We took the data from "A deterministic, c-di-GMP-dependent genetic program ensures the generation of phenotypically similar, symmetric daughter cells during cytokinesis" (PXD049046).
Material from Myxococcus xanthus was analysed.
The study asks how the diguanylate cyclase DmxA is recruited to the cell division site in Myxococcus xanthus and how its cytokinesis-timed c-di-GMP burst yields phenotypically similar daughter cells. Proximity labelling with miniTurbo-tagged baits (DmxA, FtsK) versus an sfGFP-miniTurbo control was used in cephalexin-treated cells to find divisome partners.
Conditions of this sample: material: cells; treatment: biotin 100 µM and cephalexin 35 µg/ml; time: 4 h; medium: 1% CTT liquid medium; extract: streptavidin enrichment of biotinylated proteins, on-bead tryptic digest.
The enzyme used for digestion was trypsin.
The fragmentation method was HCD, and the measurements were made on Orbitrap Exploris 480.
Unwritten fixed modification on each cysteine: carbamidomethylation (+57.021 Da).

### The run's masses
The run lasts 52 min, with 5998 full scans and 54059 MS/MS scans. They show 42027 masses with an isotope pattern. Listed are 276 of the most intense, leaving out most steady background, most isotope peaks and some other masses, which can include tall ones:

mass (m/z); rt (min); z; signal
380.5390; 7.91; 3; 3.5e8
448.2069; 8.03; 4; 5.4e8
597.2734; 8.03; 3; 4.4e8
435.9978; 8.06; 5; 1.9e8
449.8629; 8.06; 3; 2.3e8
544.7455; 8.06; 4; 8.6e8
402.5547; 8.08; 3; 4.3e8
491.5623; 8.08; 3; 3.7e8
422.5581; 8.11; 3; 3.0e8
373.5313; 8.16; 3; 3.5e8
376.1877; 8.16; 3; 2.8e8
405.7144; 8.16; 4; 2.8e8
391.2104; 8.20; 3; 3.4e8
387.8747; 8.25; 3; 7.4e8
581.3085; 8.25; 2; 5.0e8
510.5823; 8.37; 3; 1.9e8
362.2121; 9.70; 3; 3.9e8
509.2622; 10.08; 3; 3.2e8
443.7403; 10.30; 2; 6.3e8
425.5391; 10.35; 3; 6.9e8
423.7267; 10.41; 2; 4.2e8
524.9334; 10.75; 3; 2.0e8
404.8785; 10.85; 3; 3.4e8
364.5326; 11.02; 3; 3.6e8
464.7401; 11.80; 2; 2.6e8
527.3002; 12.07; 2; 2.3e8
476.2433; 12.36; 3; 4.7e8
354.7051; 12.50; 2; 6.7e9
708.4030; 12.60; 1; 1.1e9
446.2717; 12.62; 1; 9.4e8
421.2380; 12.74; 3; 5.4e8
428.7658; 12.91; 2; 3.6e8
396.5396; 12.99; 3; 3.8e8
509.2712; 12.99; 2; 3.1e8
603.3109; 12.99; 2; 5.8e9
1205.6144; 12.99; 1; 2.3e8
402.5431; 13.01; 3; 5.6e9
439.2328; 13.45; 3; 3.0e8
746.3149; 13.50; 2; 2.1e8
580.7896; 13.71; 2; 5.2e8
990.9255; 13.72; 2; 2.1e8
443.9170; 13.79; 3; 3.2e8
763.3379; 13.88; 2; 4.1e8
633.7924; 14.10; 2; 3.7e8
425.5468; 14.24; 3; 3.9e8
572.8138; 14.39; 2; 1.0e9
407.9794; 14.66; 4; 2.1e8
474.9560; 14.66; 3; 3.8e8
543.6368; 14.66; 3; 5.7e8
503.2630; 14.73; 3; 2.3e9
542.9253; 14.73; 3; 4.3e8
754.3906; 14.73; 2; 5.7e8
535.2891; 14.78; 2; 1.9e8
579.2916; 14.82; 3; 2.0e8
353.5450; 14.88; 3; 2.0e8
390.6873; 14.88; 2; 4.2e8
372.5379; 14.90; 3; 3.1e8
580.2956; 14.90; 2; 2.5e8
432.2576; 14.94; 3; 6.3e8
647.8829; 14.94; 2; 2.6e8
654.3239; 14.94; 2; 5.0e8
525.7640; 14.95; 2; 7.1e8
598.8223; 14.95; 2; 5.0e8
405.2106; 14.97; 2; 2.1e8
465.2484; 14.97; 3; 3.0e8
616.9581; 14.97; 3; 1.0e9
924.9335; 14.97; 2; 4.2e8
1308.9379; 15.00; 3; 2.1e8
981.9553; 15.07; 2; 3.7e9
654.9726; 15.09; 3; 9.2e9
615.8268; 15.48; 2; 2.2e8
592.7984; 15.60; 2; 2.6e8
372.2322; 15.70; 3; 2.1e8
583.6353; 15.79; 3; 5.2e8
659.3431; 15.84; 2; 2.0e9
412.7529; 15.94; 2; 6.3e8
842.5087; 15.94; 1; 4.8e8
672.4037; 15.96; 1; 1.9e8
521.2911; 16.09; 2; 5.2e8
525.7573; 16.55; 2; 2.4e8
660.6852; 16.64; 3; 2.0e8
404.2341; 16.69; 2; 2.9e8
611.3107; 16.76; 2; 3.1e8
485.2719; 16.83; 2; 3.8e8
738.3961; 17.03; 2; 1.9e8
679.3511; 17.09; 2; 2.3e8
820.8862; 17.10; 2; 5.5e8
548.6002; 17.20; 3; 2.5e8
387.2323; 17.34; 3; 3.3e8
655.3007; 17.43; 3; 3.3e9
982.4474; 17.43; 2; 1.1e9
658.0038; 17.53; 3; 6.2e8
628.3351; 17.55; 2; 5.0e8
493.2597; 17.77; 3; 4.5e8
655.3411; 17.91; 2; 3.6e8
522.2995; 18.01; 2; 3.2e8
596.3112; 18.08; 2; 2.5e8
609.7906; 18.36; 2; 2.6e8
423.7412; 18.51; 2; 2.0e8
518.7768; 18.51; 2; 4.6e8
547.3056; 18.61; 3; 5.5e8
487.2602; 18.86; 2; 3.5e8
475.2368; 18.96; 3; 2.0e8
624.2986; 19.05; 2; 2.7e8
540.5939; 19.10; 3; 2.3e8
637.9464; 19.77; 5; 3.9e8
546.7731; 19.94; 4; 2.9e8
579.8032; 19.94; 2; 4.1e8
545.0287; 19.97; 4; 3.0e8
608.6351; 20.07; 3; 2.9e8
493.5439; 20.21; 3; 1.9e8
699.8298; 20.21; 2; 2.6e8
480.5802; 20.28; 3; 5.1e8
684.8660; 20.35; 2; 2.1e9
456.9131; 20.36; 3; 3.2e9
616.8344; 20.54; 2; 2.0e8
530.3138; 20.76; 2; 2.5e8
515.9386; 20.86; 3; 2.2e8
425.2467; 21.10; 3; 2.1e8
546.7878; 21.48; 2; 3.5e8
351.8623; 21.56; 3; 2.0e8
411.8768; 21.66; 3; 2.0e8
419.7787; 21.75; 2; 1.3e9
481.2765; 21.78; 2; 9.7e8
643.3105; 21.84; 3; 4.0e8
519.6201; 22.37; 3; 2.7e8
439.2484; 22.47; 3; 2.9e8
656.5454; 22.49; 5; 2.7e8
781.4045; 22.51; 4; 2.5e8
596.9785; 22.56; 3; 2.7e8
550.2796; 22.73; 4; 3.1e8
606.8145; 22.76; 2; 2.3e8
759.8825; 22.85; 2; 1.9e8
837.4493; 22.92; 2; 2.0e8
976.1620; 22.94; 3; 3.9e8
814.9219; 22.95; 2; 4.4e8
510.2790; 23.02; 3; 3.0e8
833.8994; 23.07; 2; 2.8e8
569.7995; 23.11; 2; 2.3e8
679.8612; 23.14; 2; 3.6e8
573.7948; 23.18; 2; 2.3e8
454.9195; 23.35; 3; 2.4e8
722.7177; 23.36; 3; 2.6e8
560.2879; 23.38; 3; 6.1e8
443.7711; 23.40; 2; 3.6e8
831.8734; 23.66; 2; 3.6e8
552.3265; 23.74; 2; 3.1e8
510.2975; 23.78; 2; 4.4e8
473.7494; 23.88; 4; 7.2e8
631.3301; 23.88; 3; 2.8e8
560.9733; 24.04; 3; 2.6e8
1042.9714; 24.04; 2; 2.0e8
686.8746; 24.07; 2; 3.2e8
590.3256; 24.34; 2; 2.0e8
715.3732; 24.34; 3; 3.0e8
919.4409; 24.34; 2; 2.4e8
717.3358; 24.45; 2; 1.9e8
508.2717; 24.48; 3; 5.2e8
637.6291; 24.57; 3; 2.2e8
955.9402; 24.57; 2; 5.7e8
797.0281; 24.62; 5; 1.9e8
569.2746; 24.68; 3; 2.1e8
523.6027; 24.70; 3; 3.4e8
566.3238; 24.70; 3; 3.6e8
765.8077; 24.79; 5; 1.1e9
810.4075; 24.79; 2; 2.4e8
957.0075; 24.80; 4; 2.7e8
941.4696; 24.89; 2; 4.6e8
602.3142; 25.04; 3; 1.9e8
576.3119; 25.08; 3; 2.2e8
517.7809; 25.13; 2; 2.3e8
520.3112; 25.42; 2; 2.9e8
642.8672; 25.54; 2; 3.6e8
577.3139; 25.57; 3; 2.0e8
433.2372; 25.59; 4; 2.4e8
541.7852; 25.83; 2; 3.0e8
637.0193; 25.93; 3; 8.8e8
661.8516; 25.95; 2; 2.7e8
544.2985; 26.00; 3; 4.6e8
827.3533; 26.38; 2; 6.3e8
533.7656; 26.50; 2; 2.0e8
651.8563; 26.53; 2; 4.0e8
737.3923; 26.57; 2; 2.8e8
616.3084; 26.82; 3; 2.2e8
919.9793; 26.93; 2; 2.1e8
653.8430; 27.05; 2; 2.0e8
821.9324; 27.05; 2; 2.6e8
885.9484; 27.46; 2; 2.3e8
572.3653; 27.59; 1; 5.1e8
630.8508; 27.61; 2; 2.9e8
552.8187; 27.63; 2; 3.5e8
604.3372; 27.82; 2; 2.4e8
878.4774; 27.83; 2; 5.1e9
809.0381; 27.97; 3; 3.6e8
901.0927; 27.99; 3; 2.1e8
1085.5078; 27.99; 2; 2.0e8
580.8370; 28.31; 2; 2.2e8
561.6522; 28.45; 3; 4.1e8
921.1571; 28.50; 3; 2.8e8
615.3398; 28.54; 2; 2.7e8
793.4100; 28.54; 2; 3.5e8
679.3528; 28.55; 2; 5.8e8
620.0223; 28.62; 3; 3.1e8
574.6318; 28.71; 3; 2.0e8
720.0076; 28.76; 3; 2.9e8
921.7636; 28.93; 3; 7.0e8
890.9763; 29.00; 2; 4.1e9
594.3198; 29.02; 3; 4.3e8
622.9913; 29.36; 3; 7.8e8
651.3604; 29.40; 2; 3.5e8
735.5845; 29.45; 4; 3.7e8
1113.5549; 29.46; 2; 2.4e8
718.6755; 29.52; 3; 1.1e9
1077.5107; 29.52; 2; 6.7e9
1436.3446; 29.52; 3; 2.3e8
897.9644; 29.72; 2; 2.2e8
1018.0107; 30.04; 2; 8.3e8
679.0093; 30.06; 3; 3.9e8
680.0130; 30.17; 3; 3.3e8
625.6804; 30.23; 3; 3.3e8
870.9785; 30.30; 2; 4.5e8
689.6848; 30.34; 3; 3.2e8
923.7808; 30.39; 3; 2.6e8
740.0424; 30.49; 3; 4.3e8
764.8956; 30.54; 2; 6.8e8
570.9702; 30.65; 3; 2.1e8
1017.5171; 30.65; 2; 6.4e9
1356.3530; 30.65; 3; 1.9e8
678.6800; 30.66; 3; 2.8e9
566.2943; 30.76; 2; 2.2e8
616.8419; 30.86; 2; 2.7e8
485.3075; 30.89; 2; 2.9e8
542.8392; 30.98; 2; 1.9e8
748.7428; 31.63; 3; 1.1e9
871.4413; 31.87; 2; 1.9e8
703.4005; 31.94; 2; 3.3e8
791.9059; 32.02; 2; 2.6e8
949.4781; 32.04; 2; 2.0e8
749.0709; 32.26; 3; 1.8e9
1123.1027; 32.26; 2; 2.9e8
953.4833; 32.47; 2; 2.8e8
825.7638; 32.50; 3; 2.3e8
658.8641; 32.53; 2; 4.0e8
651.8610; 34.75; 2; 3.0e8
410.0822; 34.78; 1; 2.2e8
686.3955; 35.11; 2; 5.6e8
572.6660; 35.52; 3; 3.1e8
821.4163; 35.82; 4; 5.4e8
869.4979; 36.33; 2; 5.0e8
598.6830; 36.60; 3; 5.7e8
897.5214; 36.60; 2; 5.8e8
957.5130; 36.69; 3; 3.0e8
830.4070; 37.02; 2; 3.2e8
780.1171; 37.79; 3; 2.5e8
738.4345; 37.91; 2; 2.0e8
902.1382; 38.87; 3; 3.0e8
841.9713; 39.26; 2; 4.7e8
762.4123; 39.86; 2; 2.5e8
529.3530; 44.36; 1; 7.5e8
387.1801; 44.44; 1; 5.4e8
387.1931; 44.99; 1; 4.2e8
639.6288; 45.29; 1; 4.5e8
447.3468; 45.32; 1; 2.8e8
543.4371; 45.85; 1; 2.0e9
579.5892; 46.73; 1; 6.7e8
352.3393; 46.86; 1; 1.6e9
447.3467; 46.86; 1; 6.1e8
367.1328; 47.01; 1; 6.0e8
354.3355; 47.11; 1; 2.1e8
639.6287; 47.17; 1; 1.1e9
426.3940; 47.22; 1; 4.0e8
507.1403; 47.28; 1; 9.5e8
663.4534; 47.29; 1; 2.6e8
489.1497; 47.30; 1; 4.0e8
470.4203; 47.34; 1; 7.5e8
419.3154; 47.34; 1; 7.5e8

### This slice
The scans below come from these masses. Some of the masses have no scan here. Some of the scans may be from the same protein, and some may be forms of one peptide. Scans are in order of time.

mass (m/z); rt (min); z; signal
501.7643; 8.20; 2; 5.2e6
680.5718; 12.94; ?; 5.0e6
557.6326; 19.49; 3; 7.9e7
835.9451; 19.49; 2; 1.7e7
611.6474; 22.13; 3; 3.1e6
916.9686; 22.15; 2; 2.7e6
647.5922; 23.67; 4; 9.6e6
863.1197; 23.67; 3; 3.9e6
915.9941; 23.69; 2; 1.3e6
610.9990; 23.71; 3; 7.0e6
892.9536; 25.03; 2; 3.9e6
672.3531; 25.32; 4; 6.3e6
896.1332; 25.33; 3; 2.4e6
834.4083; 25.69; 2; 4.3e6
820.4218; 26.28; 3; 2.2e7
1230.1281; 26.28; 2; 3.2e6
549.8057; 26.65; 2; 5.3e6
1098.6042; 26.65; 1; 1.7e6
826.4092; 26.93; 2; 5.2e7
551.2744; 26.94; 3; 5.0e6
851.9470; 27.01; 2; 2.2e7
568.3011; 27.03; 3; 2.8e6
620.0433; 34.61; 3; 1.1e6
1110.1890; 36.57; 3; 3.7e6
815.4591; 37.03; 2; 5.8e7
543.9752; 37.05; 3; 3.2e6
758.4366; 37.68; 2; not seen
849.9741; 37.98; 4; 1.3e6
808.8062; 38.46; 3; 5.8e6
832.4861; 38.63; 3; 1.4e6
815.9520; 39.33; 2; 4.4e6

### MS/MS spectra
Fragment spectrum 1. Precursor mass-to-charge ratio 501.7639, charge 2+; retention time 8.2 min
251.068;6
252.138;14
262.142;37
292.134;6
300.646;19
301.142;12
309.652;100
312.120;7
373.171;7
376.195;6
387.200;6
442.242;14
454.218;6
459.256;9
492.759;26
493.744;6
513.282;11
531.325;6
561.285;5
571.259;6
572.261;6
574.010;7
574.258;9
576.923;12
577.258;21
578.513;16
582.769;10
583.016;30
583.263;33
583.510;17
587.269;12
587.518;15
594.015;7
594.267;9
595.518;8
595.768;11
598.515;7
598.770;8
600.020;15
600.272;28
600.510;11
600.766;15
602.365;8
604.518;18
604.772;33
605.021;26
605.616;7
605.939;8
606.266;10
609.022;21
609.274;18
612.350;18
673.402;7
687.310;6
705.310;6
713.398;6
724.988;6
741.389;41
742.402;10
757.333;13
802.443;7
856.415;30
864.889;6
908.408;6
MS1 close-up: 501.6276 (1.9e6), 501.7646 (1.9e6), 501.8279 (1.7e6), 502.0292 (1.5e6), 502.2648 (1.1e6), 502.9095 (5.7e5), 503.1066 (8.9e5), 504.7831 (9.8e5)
Suggested sequence: ARVDAVEDK
Confidence: near certain
From: Lon protease 2 (lon2, P36774)
Identified fragments: 741.389 -> b7, 262.142 -> y2, 856.415 -> b8, 492.759 -> precursor-18^2, 612.350 -> b6, 442.242 -> b4, 513.282 -> b5, 373.171 -> y3-18, 713.398 -> a7, 561.285 -> y5

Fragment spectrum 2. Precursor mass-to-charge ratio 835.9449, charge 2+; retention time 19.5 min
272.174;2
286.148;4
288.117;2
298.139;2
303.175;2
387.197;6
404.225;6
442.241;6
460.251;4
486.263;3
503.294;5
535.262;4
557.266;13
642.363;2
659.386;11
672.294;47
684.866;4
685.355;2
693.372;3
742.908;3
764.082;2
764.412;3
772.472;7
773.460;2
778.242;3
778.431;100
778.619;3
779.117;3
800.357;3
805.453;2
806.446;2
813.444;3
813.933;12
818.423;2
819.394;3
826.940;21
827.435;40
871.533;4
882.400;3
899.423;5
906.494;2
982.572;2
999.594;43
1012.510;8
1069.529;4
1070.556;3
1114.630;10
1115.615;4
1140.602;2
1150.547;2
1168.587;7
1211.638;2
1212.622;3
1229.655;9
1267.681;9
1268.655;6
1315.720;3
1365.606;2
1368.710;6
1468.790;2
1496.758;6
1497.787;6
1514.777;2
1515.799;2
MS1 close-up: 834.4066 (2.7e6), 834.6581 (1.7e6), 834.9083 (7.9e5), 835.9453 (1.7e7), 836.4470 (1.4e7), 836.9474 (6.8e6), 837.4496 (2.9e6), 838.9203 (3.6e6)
Suggested sequence: DAVRDDQVIGVVTQR
Confidence: near certain
From: Lon protease 2 (lon2, P36774)
Identified fragments: 778.431 -> y14^2, 672.294 -> b6, 999.594 -> y9, 827.435 -> precursor-17^2, 826.940 -> precursor-18^2, 557.266 -> b5, 659.386 -> y6, 1114.630 -> y10, 1229.655 -> y11, 1267.681 -> b12, 1012.510 -> b9, 772.472 -> y7, 1168.587 -> b11, 442.241 -> b4, 404.225 -> y3, 1368.710 -> b13, 1496.758 -> b14, 387.197 -> y3-17, 899.423 -> b8, 503.294 -> y4, 535.262 -> b10^2, 286.148 -> y2-17, 871.533 -> y8, 1069.529 -> b10, 684.866 -> b13^2, 486.263 -> y4-17, 800.357 -> b7, 1212.622 -> y11-17, 742.908 -> y13^2, 693.372 -> y12^2, 882.400 -> b8-17, 1211.638 -> y11-18, 642.363 -> y6-17, 982.572 -> y9-17, 1140.602 -> a11, 303.175 -> y2

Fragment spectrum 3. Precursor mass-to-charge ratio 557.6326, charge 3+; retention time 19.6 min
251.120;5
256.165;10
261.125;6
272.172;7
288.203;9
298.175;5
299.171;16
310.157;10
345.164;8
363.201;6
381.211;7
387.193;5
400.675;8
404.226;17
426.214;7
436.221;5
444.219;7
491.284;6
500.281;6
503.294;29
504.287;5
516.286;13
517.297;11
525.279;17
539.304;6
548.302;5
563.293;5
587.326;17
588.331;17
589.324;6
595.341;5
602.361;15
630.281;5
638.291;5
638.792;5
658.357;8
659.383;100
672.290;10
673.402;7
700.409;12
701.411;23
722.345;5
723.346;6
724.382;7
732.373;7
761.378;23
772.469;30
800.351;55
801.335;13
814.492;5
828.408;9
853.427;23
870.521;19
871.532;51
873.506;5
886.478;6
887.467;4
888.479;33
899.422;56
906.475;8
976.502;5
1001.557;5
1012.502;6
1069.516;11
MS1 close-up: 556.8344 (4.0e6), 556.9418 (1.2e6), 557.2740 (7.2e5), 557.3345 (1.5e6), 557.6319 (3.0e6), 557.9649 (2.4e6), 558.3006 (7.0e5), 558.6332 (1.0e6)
Same neutral mass as scan 2, at another charge and at about the same time. The peaks in common include scan 2's b8, b9, b10, y3, y4, y6, y7 and y8.
Suggested sequence: DAVRDDQVIGVVTQR
Confidence: near certain
From: Lon protease 2 (lon2, P36774)
Identified fragments: 659.383 -> y6, 899.422 -> b8, 800.351 -> b7, 871.532 -> y8, 772.469 -> y7, 503.294 -> y4, 404.226 -> y3, 602.361 -> y5, 1069.516 -> b10, 672.290 -> b6, 256.165 -> int GVV, 400.675 -> b7^2, 1012.502 -> b9, 387.193 -> y3-17
Likely interfering peptide: LQGLLAGQGVR, charge 2, m/z 556.33; its peaks: 299.171 -> b3, 516.286 -> y5, 587.326 -> y6, 700.409 -> y7

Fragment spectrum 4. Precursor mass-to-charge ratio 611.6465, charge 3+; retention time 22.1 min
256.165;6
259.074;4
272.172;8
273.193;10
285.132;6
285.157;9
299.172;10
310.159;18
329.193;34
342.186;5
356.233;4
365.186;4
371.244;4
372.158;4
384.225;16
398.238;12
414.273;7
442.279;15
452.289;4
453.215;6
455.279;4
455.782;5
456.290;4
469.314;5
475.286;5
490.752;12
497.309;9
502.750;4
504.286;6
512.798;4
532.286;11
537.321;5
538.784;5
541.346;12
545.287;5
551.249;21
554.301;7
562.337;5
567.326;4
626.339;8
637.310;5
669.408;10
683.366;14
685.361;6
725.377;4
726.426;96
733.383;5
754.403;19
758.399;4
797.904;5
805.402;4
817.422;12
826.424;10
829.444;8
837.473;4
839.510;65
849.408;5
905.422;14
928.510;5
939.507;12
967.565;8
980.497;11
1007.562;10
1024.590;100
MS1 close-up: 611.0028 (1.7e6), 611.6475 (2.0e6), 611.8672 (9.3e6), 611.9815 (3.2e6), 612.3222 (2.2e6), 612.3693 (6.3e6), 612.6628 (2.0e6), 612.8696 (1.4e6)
Suggested sequence: LSNKIDSAVK(+226.08)GEMSK
Confidence: toss-up
From: Lon protease 2 (lon2, P36774), if the peptide is right
Identified fragments: 551.249 -> y5, 905.422 -> y6, 829.444 -> b8, 453.215 -> y6^2, 928.510 -> b9, 365.186 -> y3, 758.399 -> b7, 502.750 -> y7^2

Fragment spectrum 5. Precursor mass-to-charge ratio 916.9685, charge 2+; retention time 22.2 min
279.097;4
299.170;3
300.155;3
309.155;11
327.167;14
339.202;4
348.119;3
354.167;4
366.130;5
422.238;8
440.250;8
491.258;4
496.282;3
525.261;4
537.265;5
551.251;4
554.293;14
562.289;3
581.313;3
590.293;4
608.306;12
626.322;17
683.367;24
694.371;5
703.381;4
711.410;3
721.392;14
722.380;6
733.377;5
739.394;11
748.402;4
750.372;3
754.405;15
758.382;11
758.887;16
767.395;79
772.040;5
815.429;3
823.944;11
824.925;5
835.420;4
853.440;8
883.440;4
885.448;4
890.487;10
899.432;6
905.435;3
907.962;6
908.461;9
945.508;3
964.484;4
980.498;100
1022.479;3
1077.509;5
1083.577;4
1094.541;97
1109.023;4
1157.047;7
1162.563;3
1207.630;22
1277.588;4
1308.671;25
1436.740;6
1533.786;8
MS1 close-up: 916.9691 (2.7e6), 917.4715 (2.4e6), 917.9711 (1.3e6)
Suggested sequence: LSNKIDSAVKGEMSK(+226.08)
Confidence: long shot
From: Lon protease 2 (lon2, P36774), if the peptide is right
Identified fragments: 908.461 -> precursor-17^2, 907.962 -> precursor-18^2, 1277.588 -> y10, 905.435 -> y6, 1162.563 -> y9

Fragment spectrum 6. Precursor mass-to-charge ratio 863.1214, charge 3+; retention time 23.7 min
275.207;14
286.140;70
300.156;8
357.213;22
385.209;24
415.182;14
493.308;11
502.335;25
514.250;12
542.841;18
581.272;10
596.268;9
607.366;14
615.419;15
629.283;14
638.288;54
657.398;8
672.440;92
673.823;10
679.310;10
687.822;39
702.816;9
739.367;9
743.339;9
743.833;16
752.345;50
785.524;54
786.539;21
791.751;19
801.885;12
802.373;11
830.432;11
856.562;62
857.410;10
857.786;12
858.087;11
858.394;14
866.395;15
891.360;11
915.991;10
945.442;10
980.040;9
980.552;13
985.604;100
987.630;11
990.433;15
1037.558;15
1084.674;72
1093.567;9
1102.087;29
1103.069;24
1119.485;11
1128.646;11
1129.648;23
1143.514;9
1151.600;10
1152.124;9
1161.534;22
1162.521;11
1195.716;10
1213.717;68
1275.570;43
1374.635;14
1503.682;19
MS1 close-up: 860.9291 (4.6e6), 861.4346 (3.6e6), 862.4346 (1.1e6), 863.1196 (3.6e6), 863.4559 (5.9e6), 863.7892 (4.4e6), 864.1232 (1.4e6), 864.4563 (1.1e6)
Suggested sequence: VDAVEDKTSSENVEVEALGINLKK
Confidence: near certain
From: Lon protease 2 (lon2, P36774)
Identified fragments: 985.604 -> y9, 672.440 -> y6, 1084.674 -> y10, 286.140 -> b3, 1213.717 -> y11, 856.562 -> y8, 638.288 -> b12^2, 785.524 -> y7, 752.345 -> b14^2, 1275.570 -> b12, 687.822 -> b13^2, 1102.087 -> y20^2, 502.335 -> y4, 385.209 -> b4, 357.213 -> a4, 1161.534 -> b11, 791.751 -> y22^3, 1503.682 -> b14, 542.841 -> y10^2, 743.833 -> b14-17^2, 1037.558 -> y19^2, 866.395 -> b16^2, 615.419 -> y5, 415.182 -> int DAVE, 607.366 -> y11^2, 1374.635 -> b13, 275.207 -> y2, 629.283 -> b6, 801.885 -> b15^2, 514.250 -> b5, 493.308 -> y9^2, 581.272 -> b11^2, 679.310 -> b13-17^2, 915.991 -> y17^2, 1151.600 -> y21^2, 945.442 -> b9, 1195.716 -> y11-18, 1093.567 -> y20-17^2, 980.040 -> y18^2, 1143.514 -> b11-18, 739.367 -> b7-18, 743.339 -> b14-18^2, 300.156 -> int AVE

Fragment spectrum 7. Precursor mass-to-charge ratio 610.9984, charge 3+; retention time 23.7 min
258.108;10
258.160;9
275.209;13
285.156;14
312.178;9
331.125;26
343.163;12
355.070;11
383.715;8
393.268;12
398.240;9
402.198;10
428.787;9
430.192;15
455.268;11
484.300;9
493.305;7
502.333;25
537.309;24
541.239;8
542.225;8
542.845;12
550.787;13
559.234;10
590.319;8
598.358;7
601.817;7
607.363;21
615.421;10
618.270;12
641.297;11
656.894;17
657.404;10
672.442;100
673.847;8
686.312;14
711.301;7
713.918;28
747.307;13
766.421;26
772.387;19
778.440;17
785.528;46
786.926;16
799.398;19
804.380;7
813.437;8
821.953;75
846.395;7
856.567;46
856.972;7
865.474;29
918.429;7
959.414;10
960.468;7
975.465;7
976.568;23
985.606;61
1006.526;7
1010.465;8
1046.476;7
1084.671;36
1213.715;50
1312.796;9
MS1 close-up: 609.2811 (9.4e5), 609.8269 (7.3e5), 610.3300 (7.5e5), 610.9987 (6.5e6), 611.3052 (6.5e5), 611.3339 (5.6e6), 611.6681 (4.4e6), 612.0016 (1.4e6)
Compared with scan 6, this peptide measures about 756.37 Da lighter. Shared peaks include that scan's y7, y8, y9, y9^2, y10, y10^2, y11 and y11^2. Shifted by that mass: that scan's b13 to 618.270 (b6 here), b14 to 747.307 (b7 here).
Suggested sequence: TSSENVEVEALGINLKK
Confidence: near certain
From: Lon protease 2 (lon2, P36774)
Identified fragments: 672.442 -> y6, 821.953 -> y15^2, 985.606 -> y9, 1213.715 -> y11, 856.567 -> y8, 785.528 -> y7, 1084.671 -> y10, 865.474 -> y16^2, 713.918 -> y13^2, 331.125 -> int SEN, 502.333 -> y4, 607.363 -> y11^2, 778.440 -> y14^2, 656.894 -> y12^2, 430.192 -> int SENV, 285.156 -> int GIN, 747.307 -> b7, 275.209 -> y2, 618.270 -> b6, 343.163 -> int ENV, 542.845 -> y10^2, 393.268 -> y7^2, 258.108 -> b3-18, 615.421 -> y5, 1312.796 -> y12, 484.300 -> y9-18^2, 398.240 -> int LGIN, 428.787 -> y8^2, 813.437 -> y15-17^2, 493.305 -> y9^2, 846.395 -> b8, 598.358 -> y11-18^2, 1046.476 -> b10, 856.972 -> y16-17^2

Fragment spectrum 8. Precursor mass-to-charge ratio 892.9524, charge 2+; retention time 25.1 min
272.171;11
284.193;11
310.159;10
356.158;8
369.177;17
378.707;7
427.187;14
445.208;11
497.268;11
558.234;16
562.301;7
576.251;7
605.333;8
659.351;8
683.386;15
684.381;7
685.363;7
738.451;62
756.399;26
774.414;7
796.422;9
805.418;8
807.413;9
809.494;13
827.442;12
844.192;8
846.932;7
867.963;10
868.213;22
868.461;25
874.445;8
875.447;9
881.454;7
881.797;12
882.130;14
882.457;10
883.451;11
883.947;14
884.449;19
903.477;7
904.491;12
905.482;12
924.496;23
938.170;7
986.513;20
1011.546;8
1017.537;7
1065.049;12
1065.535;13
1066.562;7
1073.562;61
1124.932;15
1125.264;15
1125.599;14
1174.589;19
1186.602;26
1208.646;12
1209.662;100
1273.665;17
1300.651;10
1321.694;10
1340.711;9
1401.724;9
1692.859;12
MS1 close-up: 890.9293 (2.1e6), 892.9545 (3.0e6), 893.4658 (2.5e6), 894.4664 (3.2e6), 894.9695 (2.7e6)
Suggested sequence: GSAASAMPTAMAPPGLINK
Confidence: very likely
From: Lon protease 2 (lon2, P36774)
Identified fragments: 1209.662 -> y12, 738.451 -> y7, 884.449 -> precursor-17^2, 558.234 -> b7-18, 427.187 -> b6-18, 883.947 -> precursor-18^2, 809.494 -> y8, 445.208 -> b6, 1340.711 -> y13, 356.158 -> b5-18, 1011.546 -> y10, 605.333 -> y12^2, 576.251 -> b7

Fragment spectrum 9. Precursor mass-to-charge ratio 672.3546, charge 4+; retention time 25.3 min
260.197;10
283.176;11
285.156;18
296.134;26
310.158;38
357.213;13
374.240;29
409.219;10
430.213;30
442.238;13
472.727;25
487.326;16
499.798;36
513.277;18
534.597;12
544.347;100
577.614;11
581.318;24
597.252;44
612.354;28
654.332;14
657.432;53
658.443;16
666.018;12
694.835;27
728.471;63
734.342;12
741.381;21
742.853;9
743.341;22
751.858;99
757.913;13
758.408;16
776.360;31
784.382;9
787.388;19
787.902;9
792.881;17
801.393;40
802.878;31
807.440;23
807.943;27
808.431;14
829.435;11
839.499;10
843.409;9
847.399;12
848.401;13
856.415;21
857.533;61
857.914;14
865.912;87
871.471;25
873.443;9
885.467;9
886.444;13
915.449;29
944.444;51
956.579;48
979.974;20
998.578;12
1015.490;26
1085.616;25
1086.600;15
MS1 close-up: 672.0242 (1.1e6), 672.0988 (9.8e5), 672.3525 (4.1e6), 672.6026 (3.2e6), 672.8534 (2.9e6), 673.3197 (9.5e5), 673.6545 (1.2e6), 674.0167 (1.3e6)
Against scan 1, the neutral mass is about 1683.88 Da heavier. Shared peaks include that scan's b4, b5, b6, b7 and b8.
Suggested sequence: ARVDAVEDKTSSENVEVEALGINLK
Confidence: near certain
From: Lon protease 2 (lon2, P36774)
Identified fragments: 544.347 -> y5, 751.858 -> b14^2, 865.912 -> b16^2, 728.471 -> y7, 657.432 -> y6, 956.579 -> y9, 801.393 -> b15^2, 915.449 -> b17^2, 374.240 -> y3, 612.354 -> b6, 694.835 -> b13^2, 1015.490 -> b19^2, 1085.616 -> y10, 743.341 -> b14-17^2, 856.415 -> b8, 741.381 -> b7, 979.974 -> b18^2, 787.388 -> y22^3, 513.277 -> b5, 285.156 -> int GIN, 792.881 -> b15-17^2, 758.408 -> y14^2 isotope, 487.326 -> y4, 357.213 -> y3-17, 442.238 -> b4, 757.913 -> y14^2, 534.597 -> b15^3, 577.614 -> b16^3, 260.197 -> y2, 839.499 -> y8-18, 742.853 -> b14-18^2

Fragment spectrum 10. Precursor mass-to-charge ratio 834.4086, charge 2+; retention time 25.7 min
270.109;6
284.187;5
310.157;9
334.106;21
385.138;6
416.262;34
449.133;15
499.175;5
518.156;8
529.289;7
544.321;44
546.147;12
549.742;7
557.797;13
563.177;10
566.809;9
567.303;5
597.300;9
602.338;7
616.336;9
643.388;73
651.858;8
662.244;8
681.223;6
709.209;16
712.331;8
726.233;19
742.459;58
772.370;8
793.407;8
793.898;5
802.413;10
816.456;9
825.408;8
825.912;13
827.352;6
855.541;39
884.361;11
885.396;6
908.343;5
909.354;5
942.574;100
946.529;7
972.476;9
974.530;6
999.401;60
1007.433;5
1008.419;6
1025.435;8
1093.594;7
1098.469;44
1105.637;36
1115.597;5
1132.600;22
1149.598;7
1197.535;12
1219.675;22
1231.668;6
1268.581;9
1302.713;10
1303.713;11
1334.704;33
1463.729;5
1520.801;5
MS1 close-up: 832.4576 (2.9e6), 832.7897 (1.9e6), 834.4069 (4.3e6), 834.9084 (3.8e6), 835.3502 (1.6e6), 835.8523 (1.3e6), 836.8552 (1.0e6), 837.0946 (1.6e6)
Suggested sequence: M(+15.99)GEDNYSLVVQGLAR
Confidence: near certain
From: Lon protease 2 (lon2, P36774)
Identified fragments: 942.574 -> y9, 643.388 -> y6, 742.459 -> y7, 544.321 -> y5, 855.541 -> y8, 1105.637 -> y10, 416.262 -> y4, 1334.704 -> y12, 1219.675 -> y11, 334.106 -> b3, 726.233 -> b6, 709.209 -> b6-17, 449.133 -> b4, 825.912 -> precursor-18^2 isotope, 546.147 -> b5-17, 563.177 -> b5, 802.413 -> precursor-64^2, 825.408 -> precursor-18^2, 662.244 -> b6-64, 1025.435 -> b9, 385.138 -> b4-64, 270.109 -> b3-64, 909.354 -> b8-18 isotope, 908.343 -> b8-18, 499.175 -> b5-64

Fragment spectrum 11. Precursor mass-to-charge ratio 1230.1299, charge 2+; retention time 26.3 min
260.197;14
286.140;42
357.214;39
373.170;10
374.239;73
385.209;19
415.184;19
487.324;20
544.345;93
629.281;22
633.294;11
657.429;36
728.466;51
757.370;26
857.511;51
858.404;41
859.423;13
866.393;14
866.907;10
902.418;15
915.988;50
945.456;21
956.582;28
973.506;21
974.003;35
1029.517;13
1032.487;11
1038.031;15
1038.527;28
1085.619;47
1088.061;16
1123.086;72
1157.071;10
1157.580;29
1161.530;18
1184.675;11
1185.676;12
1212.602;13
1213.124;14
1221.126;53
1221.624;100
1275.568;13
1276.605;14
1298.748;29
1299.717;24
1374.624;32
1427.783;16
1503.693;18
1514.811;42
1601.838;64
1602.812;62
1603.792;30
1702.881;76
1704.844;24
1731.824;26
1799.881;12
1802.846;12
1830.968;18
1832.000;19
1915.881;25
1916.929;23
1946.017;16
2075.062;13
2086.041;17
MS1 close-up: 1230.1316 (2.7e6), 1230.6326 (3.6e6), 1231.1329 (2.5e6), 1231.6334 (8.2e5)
Relative to scan 6, the neutral mass is about 128.10 Da lighter. Shared peaks include scan 6's b4, b6, b9, b11, b12, b13, b14 and b16^2. Moved by the same mass: scan 6's y4 to 374.239 (y3 here), y5 to 487.324 (y4 here), y6 to 544.345 (y5 here), y7 to 657.429 (y6 here), y8 to 728.466 (y7 here).
Suggested sequence: VDAVEDKTSSENVEVEALGINLK
Confidence: near certain
From: Lon protease 2 (lon2, P36774)
Identified fragments: 1221.624 -> precursor-17^2, 544.345 -> y5, 1702.881 -> y16, 374.239 -> y3, 1123.086 -> y21^2, 1601.838 -> y15, 1221.126 -> precursor-18^2, 728.466 -> y7, 857.511 -> y8, 915.988 -> y17^2, 1085.619 -> y10, 286.140 -> b3, 1514.811 -> y14, 858.404 -> b8, 357.214 -> y3-17, 657.429 -> y6, 974.003 -> y18^2 isotope, 1374.624 -> b13, 1298.748 -> y12, 956.582 -> y9, 1038.527 -> y19^2 isotope, 757.370 -> b7, 1731.824 -> b16, 1915.881 -> b18, 629.281 -> b6, 973.506 -> y18^2, 945.456 -> b9, 487.324 -> y4, 385.209 -> b4, 415.184 -> int DAVE, 1161.530 -> b11, 1830.968 -> y17, 1503.693 -> b14, 2086.041 -> b20, 1946.017 -> y18, 1427.783 -> y13, 1038.031 -> y19^2, 260.197 -> y2, 866.393 -> b16^2, 1275.568 -> b12, 1029.517 -> y19-17^2, 2075.062 -> y19, 1802.846 -> b17, 1185.676 -> y11 isotope, 1184.675 -> y11, 1032.487 -> b10, 373.170 -> int EDK, 1157.071 -> b22^2

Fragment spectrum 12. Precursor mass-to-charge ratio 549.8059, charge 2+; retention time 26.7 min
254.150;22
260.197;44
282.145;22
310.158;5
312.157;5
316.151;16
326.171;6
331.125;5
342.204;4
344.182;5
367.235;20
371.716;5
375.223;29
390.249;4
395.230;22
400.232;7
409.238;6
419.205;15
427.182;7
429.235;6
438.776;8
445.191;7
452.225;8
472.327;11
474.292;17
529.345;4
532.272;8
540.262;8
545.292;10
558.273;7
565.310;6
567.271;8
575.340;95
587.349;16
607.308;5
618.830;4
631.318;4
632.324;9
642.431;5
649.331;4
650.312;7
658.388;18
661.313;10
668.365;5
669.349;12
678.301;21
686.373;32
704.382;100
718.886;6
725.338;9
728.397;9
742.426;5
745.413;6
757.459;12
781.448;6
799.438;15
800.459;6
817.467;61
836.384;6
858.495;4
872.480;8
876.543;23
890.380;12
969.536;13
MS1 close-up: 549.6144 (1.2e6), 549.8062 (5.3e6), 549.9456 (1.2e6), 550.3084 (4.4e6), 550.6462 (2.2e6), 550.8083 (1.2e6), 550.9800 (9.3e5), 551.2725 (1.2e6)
Suggested sequence: (-17.03)-QAVLETVDLK
Confidence: near certain
From: Lon protease 2 (lon2, P36774)
Identified fragments: 704.382 -> y6, 575.340 -> y5, 817.467 -> y7, 260.197 -> y2, 686.373 -> y6-18, 375.223 -> y3, 254.150 -> a3, 282.145 -> b3, 395.230 -> b4, 367.235 -> a4, 474.292 -> y4, 316.151 -> int TVD, 445.191 -> int ETVD, 400.232 -> y7-18^2, 429.235 -> int TVDL, 409.238 -> y7^2, 607.308 -> b6-18, 344.182 -> y6-17^2, 342.204 -> int VLE
Likely interfering peptide: MTWDNAALLSPETAK, charge 3, m/z 549.94; its peaks: 545.292 -> y5, 632.324 -> y6, 745.413 -> y7, 858.495 -> y8

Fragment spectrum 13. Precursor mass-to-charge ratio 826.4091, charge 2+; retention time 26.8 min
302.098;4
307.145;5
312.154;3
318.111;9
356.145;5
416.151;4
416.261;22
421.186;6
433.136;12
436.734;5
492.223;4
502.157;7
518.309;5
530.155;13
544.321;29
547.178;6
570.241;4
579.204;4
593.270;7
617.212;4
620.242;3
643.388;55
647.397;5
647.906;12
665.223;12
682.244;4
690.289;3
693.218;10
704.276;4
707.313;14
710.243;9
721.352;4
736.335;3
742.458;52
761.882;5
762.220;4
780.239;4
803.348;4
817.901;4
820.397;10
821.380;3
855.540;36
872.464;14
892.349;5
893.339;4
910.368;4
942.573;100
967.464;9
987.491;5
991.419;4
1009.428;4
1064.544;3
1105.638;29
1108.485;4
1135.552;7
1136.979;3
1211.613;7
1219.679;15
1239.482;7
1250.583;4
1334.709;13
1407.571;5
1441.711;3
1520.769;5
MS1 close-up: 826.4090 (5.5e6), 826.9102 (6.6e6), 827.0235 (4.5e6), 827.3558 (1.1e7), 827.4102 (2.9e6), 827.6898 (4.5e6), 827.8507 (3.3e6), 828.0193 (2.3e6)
Against scan 10, the neutral mass is about 16.00 Da lighter. Recurring here: scan 10's y5, y6, y7, y8, y9, y10, y11 and y12. Moved by the same mass: scan 10's b3 to 318.111, b4 to 433.136, b5 to 547.178, b6 to 710.243, b9 to 1009.428.
Suggested sequence: MGEDNYSLVVQGLAR
Confidence: near certain
From: Lon protease 2 (lon2, P36774)
Identified fragments: 942.573 -> y9, 643.388 -> y6, 742.458 -> y7, 855.540 -> y8, 544.321 -> y5, 1105.638 -> y10, 416.261 -> y4, 1219.679 -> y11, 1334.709 -> y12, 530.155 -> b5-17, 433.136 -> b4, 693.218 -> b6-17, 318.111 -> b3, 710.243 -> b6, 547.178 -> b5, 892.349 -> b8-18, 1520.769 -> y14, 817.901 -> precursor-17^2, 1108.485 -> b10, 302.098 -> int GED, 910.368 -> b8, 893.339 -> b8-17, 1009.428 -> b9, 991.419 -> b9-18

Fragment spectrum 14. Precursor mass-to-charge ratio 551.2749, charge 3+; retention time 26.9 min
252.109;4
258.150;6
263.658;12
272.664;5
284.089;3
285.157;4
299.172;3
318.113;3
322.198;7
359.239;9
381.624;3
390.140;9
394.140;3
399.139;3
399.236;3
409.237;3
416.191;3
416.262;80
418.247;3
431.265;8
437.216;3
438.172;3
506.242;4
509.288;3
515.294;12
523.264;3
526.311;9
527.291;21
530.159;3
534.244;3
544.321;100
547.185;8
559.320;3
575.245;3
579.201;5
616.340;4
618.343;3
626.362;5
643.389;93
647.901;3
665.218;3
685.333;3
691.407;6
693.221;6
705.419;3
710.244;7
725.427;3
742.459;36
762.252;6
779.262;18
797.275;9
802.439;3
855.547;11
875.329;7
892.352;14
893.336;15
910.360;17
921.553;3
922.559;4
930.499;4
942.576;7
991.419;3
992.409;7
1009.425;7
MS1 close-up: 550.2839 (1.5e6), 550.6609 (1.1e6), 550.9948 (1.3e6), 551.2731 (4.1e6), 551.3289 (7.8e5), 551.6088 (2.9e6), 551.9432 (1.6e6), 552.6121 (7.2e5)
The same neutral mass as scan 13, in a different charge state and at about the same time. Recurring here: scan 13's b8, b9, y4, y5, y6, y7, y8 and y9.
Suggested sequence: MGEDNYSLVVQGLAR
Confidence: near certain
From: Lon protease 2 (lon2, P36774)
Identified fragments: 544.321 -> y5, 643.389 -> y6, 416.262 -> y4, 742.459 -> y7, 527.291 -> y5-17, 779.262 -> b7-18, 910.360 -> b8, 893.336 -> b8-17, 892.352 -> b8-18, 855.547 -> y8, 359.239 -> y3, 797.275 -> b7, 547.185 -> b5, 1009.425 -> b9, 710.244 -> b6, 942.576 -> y9, 322.198 -> y6^2, 992.409 -> b9-17, 693.221 -> b6-17, 272.664 -> y5^2, 626.362 -> y6-17, 285.157 -> int VQG, 530.159 -> b5-17, 318.113 -> b3, 299.172 -> int QGL, 725.427 -> y7-17, 991.419 -> b9-18, 399.236 -> y4-17

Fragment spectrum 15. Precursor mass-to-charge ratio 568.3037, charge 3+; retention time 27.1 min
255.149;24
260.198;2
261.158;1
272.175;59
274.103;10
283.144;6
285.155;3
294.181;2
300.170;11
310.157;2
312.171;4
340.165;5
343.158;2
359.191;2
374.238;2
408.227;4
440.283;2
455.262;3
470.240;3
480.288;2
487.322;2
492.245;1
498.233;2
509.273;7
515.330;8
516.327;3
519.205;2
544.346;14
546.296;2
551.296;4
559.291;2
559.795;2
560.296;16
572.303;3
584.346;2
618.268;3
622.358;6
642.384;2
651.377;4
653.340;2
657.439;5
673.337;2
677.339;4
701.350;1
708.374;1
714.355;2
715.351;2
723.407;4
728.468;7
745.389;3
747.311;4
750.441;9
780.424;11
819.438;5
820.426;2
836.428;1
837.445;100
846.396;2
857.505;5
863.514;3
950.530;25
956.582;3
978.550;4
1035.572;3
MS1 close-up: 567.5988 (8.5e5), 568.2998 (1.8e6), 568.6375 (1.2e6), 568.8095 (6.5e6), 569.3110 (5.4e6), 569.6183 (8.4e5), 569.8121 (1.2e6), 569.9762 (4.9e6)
Compared with scan 7, this peptide measures about 128.08 Da lighter. The peaks in common include scan 7's b6, b7 and b8. Shifted by that mass: that scan's y6 to 544.346 (y5 here), y7 to 657.439 (y6 here), y8 to 728.468 (y7 here), y9 to 857.505 (y8 here), y10 to 956.582 (y9 here).
Suggested sequence: TSSENVEVEALGINLK
Confidence: very likely
From: Lon protease 2 (lon2, P36774)
Identified fragments: 544.346 -> y5, 728.468 -> y7, 657.439 -> y6, 857.505 -> y8, 747.311 -> b7, 618.268 -> b6, 956.582 -> y9, 374.238 -> y3, 519.205 -> b5, 846.396 -> b8, 584.346 -> y11-17^2, 260.198 -> y2, 487.322 -> y4
Likely interfering peptide: WLGGTLTNFK, charge 2, m/z 568.81; its peaks: 294.181 -> y2, 300.170 -> b2, 408.227 -> y3, 509.273 -> y4, 622.358 -> y5, 723.407 -> y6, 780.424 -> y7, 837.445 -> y8, 950.530 -> y9

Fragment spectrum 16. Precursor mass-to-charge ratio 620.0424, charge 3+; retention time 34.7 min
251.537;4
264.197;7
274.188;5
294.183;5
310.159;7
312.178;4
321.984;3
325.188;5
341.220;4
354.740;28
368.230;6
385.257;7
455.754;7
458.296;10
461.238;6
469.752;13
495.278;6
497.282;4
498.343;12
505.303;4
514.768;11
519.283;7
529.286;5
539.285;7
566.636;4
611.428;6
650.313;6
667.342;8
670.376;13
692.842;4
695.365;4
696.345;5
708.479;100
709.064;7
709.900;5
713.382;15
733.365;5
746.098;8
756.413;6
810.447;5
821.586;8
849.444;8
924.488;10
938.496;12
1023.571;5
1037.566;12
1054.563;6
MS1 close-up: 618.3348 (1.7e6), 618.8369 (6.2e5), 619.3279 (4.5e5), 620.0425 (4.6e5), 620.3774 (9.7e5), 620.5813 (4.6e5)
Suggested sequence: INKEDIPQVLPILPLR
Confidence: near certain
From: Lon protease 2 (lon2, P36774)
Identified fragments: 708.479 -> y6, 354.740 -> y6^2, 713.382 -> b6, 469.752 -> b8^2, 498.343 -> y4, 938.496 -> b8, 1037.566 -> b9, 519.283 -> b9^2, 385.257 -> y3, 611.428 -> y5, 368.230 -> y3-17, 461.238 -> b8-17^2, 696.345 -> b6-17, 325.188 -> int PQV, 810.447 -> b7, 695.365 -> b6-18, 341.220 -> int QVL

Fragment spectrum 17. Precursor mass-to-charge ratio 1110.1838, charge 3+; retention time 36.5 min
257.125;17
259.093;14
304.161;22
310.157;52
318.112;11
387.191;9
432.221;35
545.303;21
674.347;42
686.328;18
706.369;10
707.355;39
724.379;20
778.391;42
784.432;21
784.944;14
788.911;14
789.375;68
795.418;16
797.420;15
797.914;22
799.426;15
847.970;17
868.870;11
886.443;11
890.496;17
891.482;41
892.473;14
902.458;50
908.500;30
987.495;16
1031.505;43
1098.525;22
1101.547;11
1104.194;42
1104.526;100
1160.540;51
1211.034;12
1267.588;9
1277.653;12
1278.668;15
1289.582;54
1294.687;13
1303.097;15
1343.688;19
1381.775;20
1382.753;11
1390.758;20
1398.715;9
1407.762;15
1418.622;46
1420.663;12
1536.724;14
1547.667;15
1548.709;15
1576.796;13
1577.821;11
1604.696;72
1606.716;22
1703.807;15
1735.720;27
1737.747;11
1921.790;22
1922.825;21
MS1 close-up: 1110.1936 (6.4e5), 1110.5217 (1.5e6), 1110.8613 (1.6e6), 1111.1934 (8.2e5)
Suggested sequence: QQLK(+226.08)AIKEELGEMGEEEEELDELQER
Confidence: very likely
From: Lon protease 2 (lon2, P36774)
Identified fragments: 1104.526 -> precursor-17^3, 1604.696 -> y13, 789.375 -> y6, 1289.582 -> y10, 1160.540 -> y9, 902.458 -> y7, 1418.622 -> y11, 1031.505 -> y8, 674.347 -> y5, 778.391 -> b5-17, 1104.194 -> precursor-18^3, 891.482 -> b6-17, 707.355 -> b4-17, 432.221 -> y3, 908.500 -> b6, 1735.720 -> y14, 304.161 -> y2, 1921.790 -> y16, 545.303 -> y4, 724.379 -> b4, 1390.758 -> b10-17, 890.496 -> b6-18, 257.125 -> b2, 795.418 -> b5, 797.420 -> b12^2, 1407.762 -> b10, 1547.667 -> y12, 1303.097 -> y22^2, 259.093 -> int EE, 788.911 -> b12-17^2, 1536.724 -> y24^2, 1576.796 -> b12-17, 1294.687 -> b9, 1277.653 -> b9-17, 1211.034 -> y20^2, 318.112 -> int GEM, 706.369 -> b4-18, 1267.588 -> y21^2, 387.191 -> int KEE

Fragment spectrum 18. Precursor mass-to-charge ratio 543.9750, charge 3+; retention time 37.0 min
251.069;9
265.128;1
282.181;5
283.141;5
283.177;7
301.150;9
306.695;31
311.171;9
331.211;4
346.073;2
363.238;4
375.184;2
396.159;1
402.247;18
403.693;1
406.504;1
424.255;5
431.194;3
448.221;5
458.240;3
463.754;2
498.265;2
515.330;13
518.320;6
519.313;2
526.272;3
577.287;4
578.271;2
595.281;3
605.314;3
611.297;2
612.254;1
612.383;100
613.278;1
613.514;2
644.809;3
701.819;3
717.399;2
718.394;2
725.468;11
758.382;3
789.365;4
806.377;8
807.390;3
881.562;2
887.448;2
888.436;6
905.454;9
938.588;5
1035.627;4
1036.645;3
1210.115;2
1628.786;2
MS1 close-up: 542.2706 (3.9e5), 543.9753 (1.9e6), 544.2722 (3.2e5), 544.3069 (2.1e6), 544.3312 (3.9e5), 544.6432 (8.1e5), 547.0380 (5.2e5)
Suggested sequence: NSVFFPGGVLPLAVGR
Confidence: near certain
From: Lon protease 2 (lon2, P36774)
Identified fragments: 612.383 -> y6, 306.695 -> y6^2, 402.247 -> y4, 515.330 -> y5, 725.468 -> y7, 311.171 -> int PGGV, 301.150 -> b3, 905.454 -> b9, 806.377 -> b8, 518.320 -> y11^2, 888.436 -> b9-17, 938.588 -> y10, 448.221 -> b4, 283.141 -> b3-18, 424.255 -> int PGGVL, 282.181 -> int PLA, 1035.627 -> y11, 331.211 -> y3, 789.365 -> b8-17, 363.238 -> y7^2, 577.287 -> b5-18, 431.194 -> b4-17, 595.281 -> b5, 887.448 -> b9-18, 881.562 -> y9, 578.271 -> b5-17

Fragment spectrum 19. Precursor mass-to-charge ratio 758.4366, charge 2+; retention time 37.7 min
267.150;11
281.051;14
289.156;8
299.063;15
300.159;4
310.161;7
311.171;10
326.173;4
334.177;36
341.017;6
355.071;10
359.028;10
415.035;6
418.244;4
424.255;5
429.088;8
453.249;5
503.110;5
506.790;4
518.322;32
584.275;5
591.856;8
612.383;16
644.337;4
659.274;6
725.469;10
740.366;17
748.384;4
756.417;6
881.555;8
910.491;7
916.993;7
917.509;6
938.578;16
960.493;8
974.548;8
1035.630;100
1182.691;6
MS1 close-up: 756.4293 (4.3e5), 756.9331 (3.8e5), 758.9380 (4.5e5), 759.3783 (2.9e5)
Against scan 18, this peptide measures about 114.04 Da lighter. The peaks in common include that scan's y6, y7, y9, y10, y11 and y11^2. Shifted by that mass: scan 18's b4 to 334.177 (b3 here).
Suggested sequence: SVFFPGGVLPLAVGR
Confidence: very likely
From: Lon protease 2 (lon2, P36774)
Identified fragments: 1035.630 -> y11, 334.177 -> b3, 518.322 -> y11^2, 938.578 -> y10, 612.383 -> y6, 725.469 -> y7, 311.171 -> int PGGV, 591.856 -> y12^2, 881.555 -> y9, 1182.691 -> y12, 424.255 -> int PGGVL

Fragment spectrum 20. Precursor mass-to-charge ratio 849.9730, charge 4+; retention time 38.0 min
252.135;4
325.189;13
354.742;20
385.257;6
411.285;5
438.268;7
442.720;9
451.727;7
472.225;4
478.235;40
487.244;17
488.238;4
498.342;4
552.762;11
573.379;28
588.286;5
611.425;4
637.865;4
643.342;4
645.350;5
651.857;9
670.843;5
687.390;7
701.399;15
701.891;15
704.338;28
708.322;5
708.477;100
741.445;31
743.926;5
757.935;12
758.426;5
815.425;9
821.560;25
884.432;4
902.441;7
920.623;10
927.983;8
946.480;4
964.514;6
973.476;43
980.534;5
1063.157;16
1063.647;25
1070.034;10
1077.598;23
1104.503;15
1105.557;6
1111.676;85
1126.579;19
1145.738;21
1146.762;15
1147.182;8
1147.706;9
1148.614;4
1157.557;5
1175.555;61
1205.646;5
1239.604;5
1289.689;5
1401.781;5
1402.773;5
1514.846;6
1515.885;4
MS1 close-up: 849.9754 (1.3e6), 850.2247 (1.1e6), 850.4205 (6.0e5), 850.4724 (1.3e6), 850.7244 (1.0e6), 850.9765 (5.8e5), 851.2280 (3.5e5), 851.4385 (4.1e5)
Relative to scan 16, this peptide measures about 1538.76 Da heavier. Recurring here: scan 16's y3, y4, y5, y6 and y6^2.
Suggested sequence: KGSAASAMPTAMAPPGLINKEDIPQVLPILPLR
Confidence: very likely
From: Lon protease 2 (lon2, P36774)
Identified fragments: 708.477 -> y6, 1111.676 -> y20^2, 1175.555 -> b13, 973.476 -> b11, 478.235 -> b11-18^2, 741.445 -> y20^3, 573.379 -> y10^2, 704.338 -> b8, 821.560 -> y7, 1145.738 -> y10, 354.742 -> y6^2, 1126.579 -> b23^2, 487.244 -> b11^2, 1063.157 -> y19^2, 1104.503 -> b12, 325.189 -> int PQV, 552.762 -> b12^2, 920.623 -> y8, 1070.034 -> b22^2, 442.720 -> b10-18^2, 1147.182 -> y21^2, 438.268 -> int IPQV, 451.727 -> b10^2, 902.441 -> b10, 385.257 -> y3, 411.285 -> y7^2, 588.286 -> b13^2, 1157.557 -> b13-18, 498.342 -> y4, 884.432 -> b10-18, 252.135 -> int PPG, 611.425 -> y5, 472.225 -> int PTAMA

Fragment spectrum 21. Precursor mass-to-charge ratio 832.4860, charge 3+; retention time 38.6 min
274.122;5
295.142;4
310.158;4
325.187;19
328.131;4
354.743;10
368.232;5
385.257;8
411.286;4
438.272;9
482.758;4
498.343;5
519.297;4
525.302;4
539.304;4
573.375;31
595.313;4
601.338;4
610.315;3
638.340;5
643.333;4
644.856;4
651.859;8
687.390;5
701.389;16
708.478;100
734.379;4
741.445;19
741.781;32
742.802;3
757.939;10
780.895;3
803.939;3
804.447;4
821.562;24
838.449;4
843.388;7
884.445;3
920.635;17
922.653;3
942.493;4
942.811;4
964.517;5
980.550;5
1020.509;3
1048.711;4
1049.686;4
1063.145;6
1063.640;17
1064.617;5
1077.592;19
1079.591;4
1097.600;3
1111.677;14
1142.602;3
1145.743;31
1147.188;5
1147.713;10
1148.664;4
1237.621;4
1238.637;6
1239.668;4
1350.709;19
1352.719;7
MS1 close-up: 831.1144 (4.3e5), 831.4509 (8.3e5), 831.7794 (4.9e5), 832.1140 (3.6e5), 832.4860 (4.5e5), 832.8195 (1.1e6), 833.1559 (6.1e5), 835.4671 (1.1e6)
Relative to scan 16, this peptide measures about 637.33 Da heavier. The peaks in common include scan 16's y3, y4, y6 and y6^2. Shifted by that mass: scan 16's b6 to 1350.709 (b13 here).
Suggested sequence: AMAPPGLINKEDIPQVLPILPLR
Confidence: near certain
From: Lon protease 2 (lon2, P36774)
Identified fragments: 708.478 -> y6, 741.781 -> y20^3 isotope, 573.375 -> y10^2, 1145.743 -> y10, 821.562 -> y7, 1350.709 -> b13, 325.187 -> int PQV, 741.445 -> y20^3, 920.635 -> y8, 1111.677 -> y20^2, 354.743 -> y6^2, 438.272 -> int IPQV, 385.257 -> y3, 1063.145 -> y19^2, 274.122 -> b3, 1147.188 -> y21^2, 368.232 -> y3-17, 638.340 -> b7, 498.343 -> y4, 1237.621 -> b12, 411.286 -> y7^2, 610.315 -> b12-18^2

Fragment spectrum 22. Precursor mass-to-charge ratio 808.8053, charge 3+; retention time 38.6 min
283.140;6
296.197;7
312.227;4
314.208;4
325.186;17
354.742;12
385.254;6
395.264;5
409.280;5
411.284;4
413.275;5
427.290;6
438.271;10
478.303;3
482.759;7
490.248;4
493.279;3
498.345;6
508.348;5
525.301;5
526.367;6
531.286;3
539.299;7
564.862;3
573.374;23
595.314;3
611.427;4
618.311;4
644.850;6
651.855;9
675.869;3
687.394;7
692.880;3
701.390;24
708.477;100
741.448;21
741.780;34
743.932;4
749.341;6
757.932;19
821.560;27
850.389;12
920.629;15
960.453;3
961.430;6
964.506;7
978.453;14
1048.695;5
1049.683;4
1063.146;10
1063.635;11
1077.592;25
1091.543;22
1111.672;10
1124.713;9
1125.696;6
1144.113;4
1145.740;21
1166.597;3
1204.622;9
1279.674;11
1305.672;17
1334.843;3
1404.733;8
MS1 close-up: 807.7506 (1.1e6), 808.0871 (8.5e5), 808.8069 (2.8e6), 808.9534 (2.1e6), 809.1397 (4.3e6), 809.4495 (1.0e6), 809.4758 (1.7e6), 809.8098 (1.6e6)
Against scan 21, this peptide measures about 71.04 Da lighter. Shared peaks include that scan's y7, y7^2, y8, y10, y10^2, y19^2, y20^2 and y20^3. Moved by the same mass: scan 21's b12 to 1166.597 (b11 here), b13 to 1279.674 (b12 here).
Suggested sequence: MAPPGLINKEDIPQVLPILPLR
Confidence: near certain
From: Lon protease 2 (lon2, P36774)
Identified fragments: 708.477 -> y6, 741.780 -> y20^3 isotope, 821.560 -> y7, 573.374 -> y10^2, 1145.740 -> y10, 741.448 -> y20^3, 325.186 -> int PQV, 920.629 -> y8, 354.742 -> y6^2, 1279.674 -> b12, 1063.146 -> y19^2, 1111.672 -> y20^2, 438.271 -> int IPQV, 498.345 -> y4, 385.254 -> y3, 1048.695 -> y9, 411.284 -> y7^2, 611.427 -> y5, 564.862 -> y10-17^2, 478.303 -> int PPGLI, 1166.597 -> b11

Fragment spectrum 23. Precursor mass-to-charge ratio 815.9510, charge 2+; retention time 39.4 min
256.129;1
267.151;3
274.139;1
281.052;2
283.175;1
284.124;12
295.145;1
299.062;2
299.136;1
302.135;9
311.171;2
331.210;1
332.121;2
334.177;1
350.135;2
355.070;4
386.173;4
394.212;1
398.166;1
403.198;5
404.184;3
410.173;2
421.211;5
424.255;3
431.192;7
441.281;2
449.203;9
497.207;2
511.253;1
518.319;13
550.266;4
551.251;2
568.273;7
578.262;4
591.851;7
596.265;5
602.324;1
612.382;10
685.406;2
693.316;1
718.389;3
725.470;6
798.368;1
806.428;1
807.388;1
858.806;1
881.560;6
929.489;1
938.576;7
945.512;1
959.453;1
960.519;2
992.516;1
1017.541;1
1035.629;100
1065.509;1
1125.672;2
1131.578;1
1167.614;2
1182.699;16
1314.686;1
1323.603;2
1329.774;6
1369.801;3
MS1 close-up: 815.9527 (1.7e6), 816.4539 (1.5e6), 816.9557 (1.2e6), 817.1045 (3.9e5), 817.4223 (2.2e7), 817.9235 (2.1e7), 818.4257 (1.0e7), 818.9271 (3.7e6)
Relative to scan 18, the neutral mass is about 0.98 Da heavier. Shared peaks include that scan's y3, y6, y7, y9, y10, y11 and y11^2. Moved by the same mass: that scan's b3 to 302.135, b4 to 449.203, b5 to 596.265.
Suggested sequence: N(+0.98)SVFFPGGVLPLAVGR
Confidence: near certain
From: Lon protease 2 (lon2, P36774)
Identified fragments: 1035.629 -> y11, 1182.699 -> y12, 518.319 -> y11^2, 284.124 -> b3-18, 612.382 -> y6, 302.135 -> b3, 449.203 -> b4, 431.192 -> b4-18, 938.576 -> y10, 568.273 -> a5, 591.851 -> y12^2, 881.560 -> y9, 1329.774 -> y13, 725.470 -> y7, 596.265 -> b5, 421.211 -> a4, 578.262 -> b5-18, 267.151 -> int FF-28, 424.255 -> int PGGVL, 311.171 -> int PGGV, 441.281 -> y9^2, 295.145 -> int FF, 331.210 -> y3, 334.177 -> int SVF, 274.139 -> a3, 394.212 -> int VFF

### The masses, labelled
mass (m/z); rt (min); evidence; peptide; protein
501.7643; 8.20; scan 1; ARVDAVEDK; lon2
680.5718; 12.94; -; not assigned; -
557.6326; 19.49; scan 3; DAVRDDQVIGVVTQR; lon2
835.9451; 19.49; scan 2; DAVRDDQVIGVVTQR; lon2
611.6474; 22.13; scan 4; LSNKIDSAVK(+226.08)GEMSK (only a guess); lon2, if the peptide is right
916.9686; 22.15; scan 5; LSNKIDSAVKGEMSK(+226.08) (only a guess); lon2, if the peptide is right
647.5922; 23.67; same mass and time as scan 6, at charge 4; VDAVEDKTSSENVEVEALGINLKK; lon2
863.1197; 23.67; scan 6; VDAVEDKTSSENVEVEALGINLKK; lon2
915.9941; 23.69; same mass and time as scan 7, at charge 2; TSSENVEVEALGINLKK; lon2
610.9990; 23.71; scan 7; TSSENVEVEALGINLKK; lon2
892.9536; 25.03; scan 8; GSAASAMPTAMAPPGLINK; lon2
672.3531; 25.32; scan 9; ARVDAVEDKTSSENVEVEALGINLK; lon2
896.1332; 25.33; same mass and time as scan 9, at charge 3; ARVDAVEDKTSSENVEVEALGINLK; lon2
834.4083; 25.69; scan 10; M(+15.99)GEDNYSLVVQGLAR; lon2
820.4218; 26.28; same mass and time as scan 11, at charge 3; VDAVEDKTSSENVEVEALGINLK; lon2
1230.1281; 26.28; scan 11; VDAVEDKTSSENVEVEALGINLK; lon2
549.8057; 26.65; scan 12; (-17.03)-QAVLETVDLK; lon2
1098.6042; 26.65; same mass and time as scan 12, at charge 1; (-17.03)-QAVLETVDLK; lon2
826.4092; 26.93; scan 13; MGEDNYSLVVQGLAR; lon2
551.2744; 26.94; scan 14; MGEDNYSLVVQGLAR; lon2
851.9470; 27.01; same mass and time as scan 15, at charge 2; TSSENVEVEALGINLK; lon2
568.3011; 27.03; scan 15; TSSENVEVEALGINLK; lon2
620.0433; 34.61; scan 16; INKEDIPQVLPILPLR; lon2
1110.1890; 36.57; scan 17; QQLK(+226.08)AIKEELGEMGEEEEELDELQER; lon2
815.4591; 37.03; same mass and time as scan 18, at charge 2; NSVFFPGGVLPLAVGR; lon2
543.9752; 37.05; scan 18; NSVFFPGGVLPLAVGR; lon2
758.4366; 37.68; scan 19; SVFFPGGVLPLAVGR; lon2
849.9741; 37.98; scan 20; KGSAASAMPTAMAPPGLINKEDIPQVLPILPLR; lon2
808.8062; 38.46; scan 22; MAPPGLINKEDIPQVLPILPLR; lon2
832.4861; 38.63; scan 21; AMAPPGLINKEDIPQVLPILPLR; lon2
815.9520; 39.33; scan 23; N(+0.98)SVFFPGGVLPLAVGR; lon2

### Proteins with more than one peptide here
- Scans 1, 2, 3, 6, 7, 8, 9, 10, 11, 12, 13, 14, 15, 16, 17, 18, 19, 20, 21, 22 and 23: 17 peptides of Lon protease 2 (lon2, P36774). These scans cover residues 7-55, 64-78, 105-119, 134-159, 204-213 and 255-280 of its 827 residues. Scans 4 and 5 may belong here too.